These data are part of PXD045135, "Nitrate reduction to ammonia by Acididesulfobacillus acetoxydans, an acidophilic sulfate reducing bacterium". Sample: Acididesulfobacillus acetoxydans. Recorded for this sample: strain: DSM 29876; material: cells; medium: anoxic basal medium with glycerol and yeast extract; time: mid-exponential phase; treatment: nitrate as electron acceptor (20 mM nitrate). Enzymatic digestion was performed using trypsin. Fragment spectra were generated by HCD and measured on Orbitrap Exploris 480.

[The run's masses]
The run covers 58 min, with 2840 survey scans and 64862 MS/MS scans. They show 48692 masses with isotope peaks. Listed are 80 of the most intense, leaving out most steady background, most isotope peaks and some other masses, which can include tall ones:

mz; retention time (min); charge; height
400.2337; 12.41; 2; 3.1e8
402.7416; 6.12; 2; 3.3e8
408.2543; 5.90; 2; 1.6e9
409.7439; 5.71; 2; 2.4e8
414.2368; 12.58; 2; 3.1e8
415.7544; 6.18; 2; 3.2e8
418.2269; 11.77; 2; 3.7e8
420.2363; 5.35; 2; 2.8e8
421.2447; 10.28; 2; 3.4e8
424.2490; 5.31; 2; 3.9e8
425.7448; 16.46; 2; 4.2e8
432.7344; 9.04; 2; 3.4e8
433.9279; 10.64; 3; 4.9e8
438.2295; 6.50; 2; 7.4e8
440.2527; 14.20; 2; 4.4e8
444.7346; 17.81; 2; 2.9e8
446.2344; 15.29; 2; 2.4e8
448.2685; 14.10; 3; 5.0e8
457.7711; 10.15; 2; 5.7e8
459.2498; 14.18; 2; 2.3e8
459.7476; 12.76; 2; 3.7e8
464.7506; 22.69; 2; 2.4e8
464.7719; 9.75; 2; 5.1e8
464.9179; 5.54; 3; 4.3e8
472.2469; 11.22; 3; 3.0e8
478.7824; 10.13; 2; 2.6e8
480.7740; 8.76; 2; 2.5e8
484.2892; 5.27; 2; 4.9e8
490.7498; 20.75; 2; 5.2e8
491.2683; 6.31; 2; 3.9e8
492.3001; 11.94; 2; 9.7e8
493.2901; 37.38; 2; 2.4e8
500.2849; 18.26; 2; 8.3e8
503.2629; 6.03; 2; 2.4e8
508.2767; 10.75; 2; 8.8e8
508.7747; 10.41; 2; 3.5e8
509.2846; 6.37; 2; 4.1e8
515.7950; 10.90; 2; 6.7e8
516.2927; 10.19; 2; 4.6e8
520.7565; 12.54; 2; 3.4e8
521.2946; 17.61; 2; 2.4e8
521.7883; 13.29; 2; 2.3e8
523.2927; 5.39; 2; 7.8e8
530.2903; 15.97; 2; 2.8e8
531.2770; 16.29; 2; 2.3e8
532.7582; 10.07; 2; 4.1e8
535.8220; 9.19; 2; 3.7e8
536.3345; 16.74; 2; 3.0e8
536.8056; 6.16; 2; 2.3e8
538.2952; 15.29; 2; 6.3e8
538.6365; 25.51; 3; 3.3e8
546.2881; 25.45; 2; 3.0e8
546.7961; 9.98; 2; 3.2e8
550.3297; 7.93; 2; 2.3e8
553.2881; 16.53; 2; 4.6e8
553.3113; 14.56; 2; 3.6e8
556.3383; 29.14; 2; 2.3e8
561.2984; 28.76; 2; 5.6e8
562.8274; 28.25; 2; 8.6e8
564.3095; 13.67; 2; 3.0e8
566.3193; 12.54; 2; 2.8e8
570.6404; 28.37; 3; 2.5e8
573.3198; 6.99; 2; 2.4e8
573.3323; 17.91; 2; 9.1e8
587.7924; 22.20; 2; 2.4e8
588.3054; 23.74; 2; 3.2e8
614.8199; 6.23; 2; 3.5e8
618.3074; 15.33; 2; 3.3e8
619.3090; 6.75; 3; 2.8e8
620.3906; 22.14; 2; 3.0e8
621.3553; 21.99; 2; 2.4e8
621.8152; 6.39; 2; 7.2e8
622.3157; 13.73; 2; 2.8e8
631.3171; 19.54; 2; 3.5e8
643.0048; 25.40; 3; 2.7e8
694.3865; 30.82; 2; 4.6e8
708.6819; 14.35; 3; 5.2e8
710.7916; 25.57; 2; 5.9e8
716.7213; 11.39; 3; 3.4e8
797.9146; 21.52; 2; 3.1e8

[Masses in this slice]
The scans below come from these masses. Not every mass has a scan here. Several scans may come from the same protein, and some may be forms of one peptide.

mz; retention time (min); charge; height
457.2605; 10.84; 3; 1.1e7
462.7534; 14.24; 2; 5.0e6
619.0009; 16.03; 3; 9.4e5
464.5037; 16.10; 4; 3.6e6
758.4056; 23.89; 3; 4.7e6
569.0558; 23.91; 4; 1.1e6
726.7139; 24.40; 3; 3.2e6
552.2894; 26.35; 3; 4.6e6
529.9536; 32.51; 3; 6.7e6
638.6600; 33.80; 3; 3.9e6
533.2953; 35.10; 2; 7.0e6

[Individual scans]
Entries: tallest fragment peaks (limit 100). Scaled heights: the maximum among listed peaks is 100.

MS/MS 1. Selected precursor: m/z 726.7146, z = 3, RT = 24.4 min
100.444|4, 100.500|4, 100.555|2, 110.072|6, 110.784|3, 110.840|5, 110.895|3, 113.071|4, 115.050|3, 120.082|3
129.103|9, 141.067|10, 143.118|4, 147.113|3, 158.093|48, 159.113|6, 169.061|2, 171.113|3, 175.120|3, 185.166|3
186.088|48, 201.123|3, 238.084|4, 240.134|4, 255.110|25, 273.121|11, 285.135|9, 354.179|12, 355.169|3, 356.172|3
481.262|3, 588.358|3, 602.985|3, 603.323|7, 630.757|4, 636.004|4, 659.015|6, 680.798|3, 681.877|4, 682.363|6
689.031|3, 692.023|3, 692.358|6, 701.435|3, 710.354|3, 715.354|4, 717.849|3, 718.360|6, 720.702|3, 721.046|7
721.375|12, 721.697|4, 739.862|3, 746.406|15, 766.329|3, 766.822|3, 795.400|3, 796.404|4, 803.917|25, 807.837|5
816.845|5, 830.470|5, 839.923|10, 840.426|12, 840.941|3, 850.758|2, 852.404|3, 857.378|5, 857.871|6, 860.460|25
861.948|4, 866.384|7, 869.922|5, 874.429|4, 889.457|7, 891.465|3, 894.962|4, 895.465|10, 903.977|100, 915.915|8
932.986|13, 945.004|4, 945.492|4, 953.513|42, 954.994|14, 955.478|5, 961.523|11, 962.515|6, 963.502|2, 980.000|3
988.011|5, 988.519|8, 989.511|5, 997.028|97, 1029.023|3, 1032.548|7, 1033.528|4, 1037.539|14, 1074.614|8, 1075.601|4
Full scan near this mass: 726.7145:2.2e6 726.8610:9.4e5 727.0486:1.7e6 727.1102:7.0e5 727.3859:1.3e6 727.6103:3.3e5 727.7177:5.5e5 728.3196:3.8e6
Peptide matches:
1. NASVSLDEFLQKEEERRK: 99%
Source protein: Serine--tRNA ligase (serS, A0A8S0W1T1)
Interpreted peaks: 903.977 [y14 2+] | 997.028 [y16 2+] | 158.093 [a2] | 186.088 [b2] | 953.513 [y15 2+] | 255.110 [b3-H2O] | 803.917 [y12 2+] | 860.460 [y13 2+] | 746.406 [y11 2+] | 354.179 [b4-H2O] | 721.375 [precursor-NH3 3+ isotope] | 273.121 [b3] | 895.465 [y14-NH3 2+] | 129.103 [y1-H2O] | 988.519 [y16-NH3 2+] | 721.046 [precursor-NH3 3+] | 1032.548 [y17 2+] | 988.011 [y16-H2O 2+] | 894.962 [y14-H2O 2+] | 945.004 [y15-NH3 2+] | 681.877 [y10 2+] | 201.123 [internal-SL] | 588.358 [y4] | 120.082 [imm. F] | 720.702 [precursor-H2O 3+] | 147.113 [y1] | 795.400 [y12-NH3 2+] | 169.061 [b2-NH3]

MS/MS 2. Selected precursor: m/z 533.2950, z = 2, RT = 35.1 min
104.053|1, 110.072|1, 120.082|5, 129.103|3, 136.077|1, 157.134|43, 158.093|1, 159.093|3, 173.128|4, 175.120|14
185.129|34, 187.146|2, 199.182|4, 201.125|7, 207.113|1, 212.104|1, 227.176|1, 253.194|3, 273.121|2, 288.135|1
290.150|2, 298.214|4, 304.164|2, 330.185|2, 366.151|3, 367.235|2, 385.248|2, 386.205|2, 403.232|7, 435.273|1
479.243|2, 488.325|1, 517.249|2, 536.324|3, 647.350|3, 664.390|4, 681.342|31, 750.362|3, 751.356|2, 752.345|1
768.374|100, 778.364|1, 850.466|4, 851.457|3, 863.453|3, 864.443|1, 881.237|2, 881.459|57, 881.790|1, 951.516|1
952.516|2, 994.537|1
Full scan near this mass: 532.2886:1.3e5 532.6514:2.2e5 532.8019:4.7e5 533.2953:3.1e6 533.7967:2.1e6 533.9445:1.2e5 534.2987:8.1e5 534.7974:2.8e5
Peptide matches:
1. ALISFMLDR: 99%
Source protein: Serine--tRNA ligase (serS, A0A8S0W1T1)
Interpreted peaks: 768.374 [y6] | 881.459 [y7] | 157.134 [a2] | 185.129 [b2] | 681.342 [y5] | 175.120 [y1] | 201.125 [internal-IS] | 403.232 [y3] | 120.082 [imm. F] | 173.128 [internal-IS-CO] | 298.214 [b3] | 199.182 [internal-LI-CO] | 750.362 [y6-H2O] | 863.453 [y7-H2O] | 366.151 [internal-SFM] | 385.248 [b4] | 367.235 [b4-H2O] | 751.356 [y6-NH3] | 273.121 [y2-NH3] | 290.150 [y2] | 386.205 [y3-NH3] | 517.249 [y4-NH3] | 158.093 [y1-NH3] | 227.176 [internal-LI] | 994.537 [y8] | 104.053 [imm. M]

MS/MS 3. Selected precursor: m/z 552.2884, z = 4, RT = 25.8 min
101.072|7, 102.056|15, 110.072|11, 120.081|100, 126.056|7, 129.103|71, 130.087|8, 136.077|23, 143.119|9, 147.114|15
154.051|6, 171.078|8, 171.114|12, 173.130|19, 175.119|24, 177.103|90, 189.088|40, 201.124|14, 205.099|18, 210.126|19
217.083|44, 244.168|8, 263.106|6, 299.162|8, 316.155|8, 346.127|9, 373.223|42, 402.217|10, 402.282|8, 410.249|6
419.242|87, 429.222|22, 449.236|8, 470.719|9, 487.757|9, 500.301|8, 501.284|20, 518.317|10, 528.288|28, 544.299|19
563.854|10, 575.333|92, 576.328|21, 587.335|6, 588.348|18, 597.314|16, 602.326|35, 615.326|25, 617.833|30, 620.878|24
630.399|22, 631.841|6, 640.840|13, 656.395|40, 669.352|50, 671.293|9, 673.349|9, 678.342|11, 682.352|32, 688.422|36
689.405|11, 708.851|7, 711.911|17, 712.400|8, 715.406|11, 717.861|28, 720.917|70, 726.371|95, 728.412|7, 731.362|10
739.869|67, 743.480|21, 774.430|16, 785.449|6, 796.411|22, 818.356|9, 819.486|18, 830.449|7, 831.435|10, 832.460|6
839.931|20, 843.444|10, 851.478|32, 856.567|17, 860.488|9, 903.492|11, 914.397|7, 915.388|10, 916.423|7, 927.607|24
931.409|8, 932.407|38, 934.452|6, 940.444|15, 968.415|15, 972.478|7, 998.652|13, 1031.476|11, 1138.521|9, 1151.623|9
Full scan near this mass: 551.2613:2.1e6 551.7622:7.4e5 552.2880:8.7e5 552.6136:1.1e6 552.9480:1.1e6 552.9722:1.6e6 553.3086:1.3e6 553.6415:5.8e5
Peptide matches:
1. RNASVSLDEFLQKEEERR: 99%
Source protein: Serine--tRNA ligase (serS, A0A8S0W1T1)
Interpreted peaks: 120.081 [imm. F] | 739.869 [y11 2+] | 682.352 [y10 2+] | 617.833 [y9 2+] | 528.288 [b5] | 615.326 [b6] | 175.119 [y1] | 429.222 [b4] | 796.411 [y12 2+] | 839.931 [y13 2+] | 544.299 [y8 2+] | 597.314 [b6-H2O] | 102.056 [imm. E] | 843.444 [b8] | 731.362 [y11-NH3 2+] | 487.757 [y7 2+] | 673.349 [y10-H2O 2+] | 299.162 [b6-H2O 2+] | 316.155 [internal-SLD] | 101.072 [imm. Q] | 972.478 [b9] | 728.412 [b7]
Probable second peptide in the scan: SEEANQAALLLDRVK [z=3] - 147.114 [y1] | 217.083 [b2] | 346.127 [b3] | 402.282 [y3] | 630.399 [y5] | 743.480 [y6] | 856.567 [y7] | 927.607 [y8]

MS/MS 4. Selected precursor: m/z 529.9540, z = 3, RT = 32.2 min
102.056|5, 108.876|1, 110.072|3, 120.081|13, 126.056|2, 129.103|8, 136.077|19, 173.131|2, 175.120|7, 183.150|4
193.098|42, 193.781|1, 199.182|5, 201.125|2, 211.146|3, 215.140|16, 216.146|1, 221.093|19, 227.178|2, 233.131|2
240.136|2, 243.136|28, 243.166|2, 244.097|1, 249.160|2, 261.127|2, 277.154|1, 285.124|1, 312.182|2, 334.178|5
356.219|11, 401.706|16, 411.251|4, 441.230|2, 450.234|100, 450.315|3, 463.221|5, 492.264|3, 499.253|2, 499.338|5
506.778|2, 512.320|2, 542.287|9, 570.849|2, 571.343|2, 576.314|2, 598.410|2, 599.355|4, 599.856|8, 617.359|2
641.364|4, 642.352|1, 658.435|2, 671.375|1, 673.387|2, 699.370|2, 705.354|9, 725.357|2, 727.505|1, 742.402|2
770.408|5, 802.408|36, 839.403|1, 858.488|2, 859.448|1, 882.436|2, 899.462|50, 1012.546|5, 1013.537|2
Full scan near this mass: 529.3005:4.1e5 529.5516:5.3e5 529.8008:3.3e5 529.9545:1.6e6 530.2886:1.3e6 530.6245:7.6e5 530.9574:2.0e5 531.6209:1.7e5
Peptide matches:
1. GYLEILPPYMVHR: 99%
Source protein: Serine--tRNA ligase (serS, A0A8S0W1T1)
Interpreted peaks: 450.234 [y7 2+] | 899.462 [y7] | 193.098 [a2] | 802.408 [y6] | 243.136 [internal-LE] | 221.093 [b2] | 136.077 [imm. Y] | 401.706 [y6 2+] | 215.140 [internal-LE-CO] | 356.219 [internal-LEI] | 705.354 [y5] | 542.287 [y4] | 175.120 [y1] | 334.178 [b3] | 199.182 [internal-IL-CO] | 1012.546 [y8] | 463.221 [b4] | 102.056 [imm. E] | 411.251 [y3] | 183.150 [internal-LP-CO] | 211.146 [internal-LP] | 110.072 [imm. H] | 227.178 [internal-IL] | 882.436 [y7-NH3] | 312.182 [y2] | 233.131 [internal-PY-CO] | 261.127 [internal-PY] | 249.160 [internal-YL-CO] | 506.778 [y8 2+] | 216.146 [internal-LE-CO isotope] | 671.375 [b6-H2O] | 277.154 [internal-YL]
Probable second peptide in the scan: LRLEEEFGGEVEKVPVKR [z=4] - 499.338 [y4] | 512.320 [b4] | 598.410 [y5] | 641.364 [b5] | 770.408 [b6]

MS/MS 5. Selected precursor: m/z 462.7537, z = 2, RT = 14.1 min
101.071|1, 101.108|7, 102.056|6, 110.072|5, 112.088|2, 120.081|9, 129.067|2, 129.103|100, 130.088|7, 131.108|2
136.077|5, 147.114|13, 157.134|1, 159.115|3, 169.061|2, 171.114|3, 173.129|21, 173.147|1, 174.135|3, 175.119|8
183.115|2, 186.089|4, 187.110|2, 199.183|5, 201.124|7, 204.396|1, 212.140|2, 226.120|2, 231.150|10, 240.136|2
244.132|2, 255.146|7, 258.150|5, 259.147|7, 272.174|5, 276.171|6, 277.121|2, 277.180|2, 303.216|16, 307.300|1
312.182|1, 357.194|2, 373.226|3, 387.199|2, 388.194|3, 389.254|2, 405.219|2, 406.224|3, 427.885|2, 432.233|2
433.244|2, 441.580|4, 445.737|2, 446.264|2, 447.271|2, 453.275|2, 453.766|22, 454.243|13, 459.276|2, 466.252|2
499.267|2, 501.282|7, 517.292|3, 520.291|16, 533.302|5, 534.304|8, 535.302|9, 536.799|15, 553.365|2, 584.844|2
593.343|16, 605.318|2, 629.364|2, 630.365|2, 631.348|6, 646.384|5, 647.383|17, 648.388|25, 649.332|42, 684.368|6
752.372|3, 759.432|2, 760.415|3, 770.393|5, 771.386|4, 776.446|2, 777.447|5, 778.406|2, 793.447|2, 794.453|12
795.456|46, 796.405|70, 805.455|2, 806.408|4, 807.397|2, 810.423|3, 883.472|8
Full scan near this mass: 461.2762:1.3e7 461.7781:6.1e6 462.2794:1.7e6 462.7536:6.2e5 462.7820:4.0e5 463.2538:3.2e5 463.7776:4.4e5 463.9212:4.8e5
Peptide matches:
1. KFEFTPR: 99%
Source protein: Serine--tRNA ligase (serS, A0A8S0W1T1)
Interpreted peaks: 796.405 [y6] | 649.332 [y5] | 520.291 [y4] | 454.243 [precursor-NH3 2+] | 120.081 [imm. F] | 175.119 [y1] | 259.147 [b2-NH3] | 101.108 [a1] | 255.146 [y2-NH3] | 102.056 [imm. E] | 276.171 [b2] | 272.174 [y2] | 388.194 [b3-NH3] | 373.226 [y3] | 405.219 [b3] | 387.199 [b3-H2O] | 778.406 [y6-H2O] | 112.088 [imm. R-NH3]

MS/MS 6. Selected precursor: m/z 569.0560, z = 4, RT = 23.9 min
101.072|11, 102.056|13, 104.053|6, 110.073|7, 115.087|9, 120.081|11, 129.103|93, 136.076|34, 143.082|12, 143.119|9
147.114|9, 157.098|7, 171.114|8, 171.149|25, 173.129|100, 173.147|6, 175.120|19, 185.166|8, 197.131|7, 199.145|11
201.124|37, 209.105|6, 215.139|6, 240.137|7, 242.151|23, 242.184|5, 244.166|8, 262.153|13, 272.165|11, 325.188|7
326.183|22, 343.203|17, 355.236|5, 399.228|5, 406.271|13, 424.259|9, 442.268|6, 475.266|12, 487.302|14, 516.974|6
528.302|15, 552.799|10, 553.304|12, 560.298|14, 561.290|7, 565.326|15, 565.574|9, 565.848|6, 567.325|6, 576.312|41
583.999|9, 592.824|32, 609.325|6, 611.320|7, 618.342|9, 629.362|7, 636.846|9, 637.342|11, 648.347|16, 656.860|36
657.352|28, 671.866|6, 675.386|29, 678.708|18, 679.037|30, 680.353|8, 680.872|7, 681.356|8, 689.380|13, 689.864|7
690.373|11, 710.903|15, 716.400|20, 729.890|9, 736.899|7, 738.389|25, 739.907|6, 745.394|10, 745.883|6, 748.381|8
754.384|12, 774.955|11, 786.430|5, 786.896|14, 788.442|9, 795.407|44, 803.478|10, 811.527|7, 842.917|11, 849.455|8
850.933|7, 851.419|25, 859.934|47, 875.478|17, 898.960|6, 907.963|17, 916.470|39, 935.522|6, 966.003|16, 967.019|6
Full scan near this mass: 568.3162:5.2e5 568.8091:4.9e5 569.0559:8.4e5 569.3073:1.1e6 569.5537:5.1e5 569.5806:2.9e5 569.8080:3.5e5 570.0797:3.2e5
Peptide matches:
1. TVAAVLENYQEEDGRVRVPK: 99%
Source protein: Serine--tRNA ligase (serS, A0A8S0W1T1)
Interpreted peaks: 173.129 [a2] | 129.103 [y1-H2O] | 859.934 [y14 2+] | 795.407 [y13 2+] | 916.470 [y15 2+] | 201.124 [b2] | 656.860 [y11 2+] | 136.076 [imm. Y] | 592.824 [y10 2+] | 851.419 [y14-NH3 2+] | 738.389 [y12 2+] | 242.151 [internal-VAA] | 907.963 [y15-NH3 2+] | 343.203 [b4] | 966.003 [b17 2+] | 648.347 [y11-NH3 2+] | 528.302 [y9 2+] | 786.896 [y13-NH3 2+] | 406.271 [y7 2+] | 102.056 [imm. E] | 272.165 [b3] | 101.072 [imm. Q] | 147.114 [y1] | 424.259 [b5-H2O] | 729.890 [y12-NH3 2+] | 244.166 [y2] | 811.527 [y7] | 850.933 [y14-H2O 2+] | 611.320 [y15 3+] | 325.188 [b4-H2O] | 442.268 [b5] | 355.236 [internal-AAVL]

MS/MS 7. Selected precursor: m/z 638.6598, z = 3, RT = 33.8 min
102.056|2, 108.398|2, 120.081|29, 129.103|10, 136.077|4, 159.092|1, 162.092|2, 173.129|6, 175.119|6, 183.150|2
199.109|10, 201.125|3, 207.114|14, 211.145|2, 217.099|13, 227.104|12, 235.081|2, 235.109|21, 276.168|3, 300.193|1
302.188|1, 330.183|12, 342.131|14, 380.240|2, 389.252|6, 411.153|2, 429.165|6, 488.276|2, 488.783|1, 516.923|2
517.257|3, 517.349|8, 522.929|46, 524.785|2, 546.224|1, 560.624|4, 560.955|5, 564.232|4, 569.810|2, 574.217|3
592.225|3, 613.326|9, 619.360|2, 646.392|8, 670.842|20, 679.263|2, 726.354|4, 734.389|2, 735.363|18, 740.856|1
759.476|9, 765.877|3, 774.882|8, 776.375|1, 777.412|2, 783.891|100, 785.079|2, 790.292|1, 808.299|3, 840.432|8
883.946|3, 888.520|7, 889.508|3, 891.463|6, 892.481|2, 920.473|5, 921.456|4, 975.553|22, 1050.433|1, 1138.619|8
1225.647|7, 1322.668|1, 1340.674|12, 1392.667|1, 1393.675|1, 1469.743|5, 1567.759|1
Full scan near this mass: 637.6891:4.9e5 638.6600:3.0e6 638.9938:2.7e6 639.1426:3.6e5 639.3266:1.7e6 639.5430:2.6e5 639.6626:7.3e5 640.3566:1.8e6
Peptide matches:
1. FSLPEDSYSELEKLTR: 99%
Source protein: Serine--tRNA ligase (serS, A0A8S0W1T1)
Interpreted peaks: 783.891 [y13 2+] | 522.929 [y13 3+] | 120.081 [imm. F] | 975.553 [y8] | 235.109 [b2] | 670.842 [y11 2+] | 735.363 [y12 2+] | 342.131 [internal-PED] | 207.114 [a2] | 217.099 [b2-H2O] | 227.104 [internal-PE] | 330.183 [b3-H2O] | 1340.674 [y11] | 199.109 [internal-PE-CO] | 613.326 [y10 2+] | 759.476 [y6] | 517.349 [y4] | 840.432 [y14 2+] | 646.392 [y5] | 774.882 [y13-H2O 2+] | 1138.619 [y9] | 1225.647 [y10] | 888.520 [y7] | 389.252 [y3] | 429.165 [internal-PEDS] | 173.129 [internal-SL-CO] | 175.119 [y1] | 560.955 [y14 3+ isotope] | 560.624 [y14 3+] | 726.354 [y12-H2O 2+] | 136.077 [imm. Y] | 276.168 [y2] | 201.125 [internal-SL] | 592.225 [internal-PEDSY] | 883.946 [y15 2+] | 569.810 [y9 2+] | 488.276 [y8 2+] | 211.145 [internal-LP] | 679.263 [internal-PEDSYS] | 102.056 [imm. E] | 183.150 [internal-LP-CO] | 380.240 [y6 2+] | 1322.668 [y11-H2O]

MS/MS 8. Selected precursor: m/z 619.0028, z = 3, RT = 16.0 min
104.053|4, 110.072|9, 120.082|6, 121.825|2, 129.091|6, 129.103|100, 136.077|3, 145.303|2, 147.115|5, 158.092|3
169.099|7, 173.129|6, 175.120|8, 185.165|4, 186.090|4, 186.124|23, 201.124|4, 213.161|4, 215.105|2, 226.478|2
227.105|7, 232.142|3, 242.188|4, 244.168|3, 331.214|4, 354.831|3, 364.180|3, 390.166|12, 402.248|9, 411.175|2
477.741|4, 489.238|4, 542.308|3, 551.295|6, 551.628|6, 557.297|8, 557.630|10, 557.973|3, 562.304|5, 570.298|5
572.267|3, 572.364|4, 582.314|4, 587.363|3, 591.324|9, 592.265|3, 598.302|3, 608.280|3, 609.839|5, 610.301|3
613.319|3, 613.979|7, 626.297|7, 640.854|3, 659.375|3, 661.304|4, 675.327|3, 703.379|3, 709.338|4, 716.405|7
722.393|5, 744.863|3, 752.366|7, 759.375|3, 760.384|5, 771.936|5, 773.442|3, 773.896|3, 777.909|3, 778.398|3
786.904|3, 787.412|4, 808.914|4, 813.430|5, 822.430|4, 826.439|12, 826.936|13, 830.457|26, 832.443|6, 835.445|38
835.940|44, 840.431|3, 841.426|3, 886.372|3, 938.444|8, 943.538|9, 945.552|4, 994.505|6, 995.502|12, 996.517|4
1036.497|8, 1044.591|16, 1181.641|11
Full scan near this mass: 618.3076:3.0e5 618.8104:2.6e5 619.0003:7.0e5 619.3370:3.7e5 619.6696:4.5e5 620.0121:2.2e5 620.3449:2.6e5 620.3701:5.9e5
Peptide matches:
1. GKPEYVHTLNGSGLAVGR: 99%
Source protein: Serine--tRNA ligase (serS, A0A8S0W1T1)
Interpreted peaks: 835.940 [y16 2+ isotope] | 835.445 [y16 2+] | 830.457 [y9] | 186.124 [b2] | 1044.591 [y11] | 826.936 [y16-NH3 2+] | 390.166 [internal-PEY] | 826.439 [y16-H2O 2+] | 1181.641 [y12] | 557.630 [y16 3+ isotope] | 943.538 [y10] | 591.324 [y12 2+] | 110.072 [imm. H] | 402.248 [y4] | 557.297 [y16 3+] | 175.120 [y1] | 626.297 [internal-PEYVH] | 716.405 [y8] | 169.099 [b2-NH3] | 832.443 [b17-NH3 2+] | 813.430 [y9-NH3] | 722.393 [y14 2+] | 570.298 [b10 2+] | 787.412 [y15 2+ isotope] | 572.364 [y6] | 582.314 [y12-H2O 2+] | 331.214 [y3] | 489.238 [internal-PEYV] | 777.909 [y15-H2O 2+] | 659.375 [y7] | 232.142 [y2] | 786.904 [y15 2+] | 640.854 [y13 2+] | 136.077 [imm. Y] | 613.319 [precursor-NH3 3+] | 158.092 [y1-NH3] | 778.398 [y15-NH3 2+]

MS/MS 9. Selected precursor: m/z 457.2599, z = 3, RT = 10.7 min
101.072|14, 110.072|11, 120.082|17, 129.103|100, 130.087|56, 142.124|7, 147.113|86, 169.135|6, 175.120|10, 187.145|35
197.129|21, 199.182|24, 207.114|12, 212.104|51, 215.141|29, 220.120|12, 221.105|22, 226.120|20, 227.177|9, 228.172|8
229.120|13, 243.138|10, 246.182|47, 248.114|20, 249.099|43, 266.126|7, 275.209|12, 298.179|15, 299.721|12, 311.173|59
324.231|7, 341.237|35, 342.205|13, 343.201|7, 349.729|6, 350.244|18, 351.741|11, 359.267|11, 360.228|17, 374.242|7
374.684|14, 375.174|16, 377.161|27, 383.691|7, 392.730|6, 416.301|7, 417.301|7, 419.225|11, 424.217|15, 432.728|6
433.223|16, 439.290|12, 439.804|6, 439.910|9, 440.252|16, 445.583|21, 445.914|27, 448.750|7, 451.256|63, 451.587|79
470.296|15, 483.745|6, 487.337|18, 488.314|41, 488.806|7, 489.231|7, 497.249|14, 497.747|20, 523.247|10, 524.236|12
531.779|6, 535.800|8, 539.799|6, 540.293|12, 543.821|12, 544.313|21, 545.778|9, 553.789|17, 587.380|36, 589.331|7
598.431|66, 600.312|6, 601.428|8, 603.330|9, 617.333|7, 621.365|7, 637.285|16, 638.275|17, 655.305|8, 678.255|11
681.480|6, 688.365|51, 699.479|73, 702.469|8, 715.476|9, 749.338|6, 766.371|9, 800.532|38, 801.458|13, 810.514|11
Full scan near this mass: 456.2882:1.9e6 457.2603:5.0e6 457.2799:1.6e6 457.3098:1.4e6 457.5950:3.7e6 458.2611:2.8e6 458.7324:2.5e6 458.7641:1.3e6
Peptide matches:
1. QHQFNKVELVK: 99%
Source protein: Serine--tRNA ligase (serS, A0A8S0W1T1)
Interpreted peaks: 129.103 [y1-H2O] | 147.113 [y1] | 451.587 [precursor-NH3 3+] | 451.256 [precursor-H2O 3+] | 130.087 [y1-NH3] | 246.182 [y2] | 249.099 [b2-NH3] | 488.314 [y4] | 587.380 [y5] | 377.161 [b3-NH3] | 544.313 [y9-NH3 2+] | 248.114 [b2-H2O] | 497.747 [b8-NH3 2+] | 120.082 [imm. F] | 638.275 [b5-NH3] | 553.789 [b9-H2O 2+] | 637.285 [b5-H2O] | 433.223 [b7-NH3 2+] | 470.296 [y4-H2O] | 497.249 [b8-H2O 2+] | 101.072 [a1] | 342.205 [internal-VEL] | 543.821 [y9-H2O 2+] | 110.072 [imm. H] | 359.267 [y3] | 523.247 [b4-H2O] | 766.371 [b6-NH3] | 715.476 [y6] | 603.330 [b10-H2O 2+] | 228.172 [y2-H2O] | 655.305 [b5] | 266.126 [b2] | 383.691 [b6-NH3 2+] | 621.365 [y10 2+] | 432.728 [b7-H2O 2+] | 349.729 [y6-NH3 2+]

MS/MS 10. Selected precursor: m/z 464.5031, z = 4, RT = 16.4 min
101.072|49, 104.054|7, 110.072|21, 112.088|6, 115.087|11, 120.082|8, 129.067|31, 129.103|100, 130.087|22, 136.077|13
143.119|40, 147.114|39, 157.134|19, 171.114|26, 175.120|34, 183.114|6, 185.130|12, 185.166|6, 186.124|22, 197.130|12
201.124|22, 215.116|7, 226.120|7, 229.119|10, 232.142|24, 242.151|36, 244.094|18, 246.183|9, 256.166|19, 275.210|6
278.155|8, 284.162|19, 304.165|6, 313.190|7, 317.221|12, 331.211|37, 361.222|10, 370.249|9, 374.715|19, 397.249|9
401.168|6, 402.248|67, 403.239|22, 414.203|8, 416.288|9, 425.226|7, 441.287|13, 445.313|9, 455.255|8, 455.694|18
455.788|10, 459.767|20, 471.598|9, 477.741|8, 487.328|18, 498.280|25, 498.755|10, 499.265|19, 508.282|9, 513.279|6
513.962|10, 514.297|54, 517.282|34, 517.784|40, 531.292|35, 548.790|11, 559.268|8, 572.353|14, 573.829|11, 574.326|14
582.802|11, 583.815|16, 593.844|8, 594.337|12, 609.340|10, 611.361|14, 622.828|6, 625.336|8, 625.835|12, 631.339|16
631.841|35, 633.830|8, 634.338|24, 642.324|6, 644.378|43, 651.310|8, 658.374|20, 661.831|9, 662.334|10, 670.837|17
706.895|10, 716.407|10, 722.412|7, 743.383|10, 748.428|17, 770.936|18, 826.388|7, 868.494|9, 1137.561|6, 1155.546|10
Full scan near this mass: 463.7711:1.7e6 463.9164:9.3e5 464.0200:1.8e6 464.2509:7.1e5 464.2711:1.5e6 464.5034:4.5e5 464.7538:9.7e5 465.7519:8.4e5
The same neutral mass as scan 8, in a different charge state and at about the same time. Shared peaks include that scan's b2, y1, y2, y3, y4, y6 and y8.
Peptide matches:
1. GKPEYVHTLNGSGLAVGR: 99%
Source protein: Serine--tRNA ligase (serS, A0A8S0W1T1)
Interpreted peaks: 402.248 [y4] | 331.211 [y3] | 175.120 [y1] | 232.142 [y2] | 186.124 [b2] | 110.072 [imm. H] | 670.837 [b13 2+] | 572.353 [y6] | 136.077 [imm. Y] | 662.334 [b13-H2O 2+ isotope] | 716.407 [y8] | 661.831 [b13-H2O 2+] | 215.116 [y2-NH3] | 642.324 [b12 2+] | 112.088 [imm. R-NH3] | 513.279 [b9 2+]
Probable second peptide in the scan: KAGLAPQMRPDTVAVAVK [z=4] - 147.114 [y1] | 246.183 [y2] | 317.221 [y3] | 370.249 [b4] | 416.288 [y4] | 441.287 [b5] | 487.328 [y5]

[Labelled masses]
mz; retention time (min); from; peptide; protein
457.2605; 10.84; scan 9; QHQFNKVELVK; serS
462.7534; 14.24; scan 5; KFEFTPR; serS
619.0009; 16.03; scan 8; GKPEYVHTLNGSGLAVGR; serS
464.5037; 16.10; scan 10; GKPEYVHTLNGSGLAVGR; serS
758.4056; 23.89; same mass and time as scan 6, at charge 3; TVAAVLENYQEEDGRVRVPK; serS
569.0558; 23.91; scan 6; TVAAVLENYQEEDGRVRVPK; serS
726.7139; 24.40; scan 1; NASVSLDEFLQKEEERRK; serS
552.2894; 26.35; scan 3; RNASVSLDEFLQKEEERR; serS
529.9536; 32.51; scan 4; GYLEILPPYMVHR; serS
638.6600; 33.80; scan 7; FSLPEDSYSELEKLTR; serS
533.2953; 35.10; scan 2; ALISFMLDR; serS

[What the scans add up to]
- Scans 1, 2, 3, 4, 5, 6, 7, 8, 9 and 10: 9 peptides of Serine--tRNA ligase (serS, A0A8S0W1T1). These scans cover residues 21-39, 131-137, 175-183, 188-200, 276-302 and 372-409 of its 421 residues.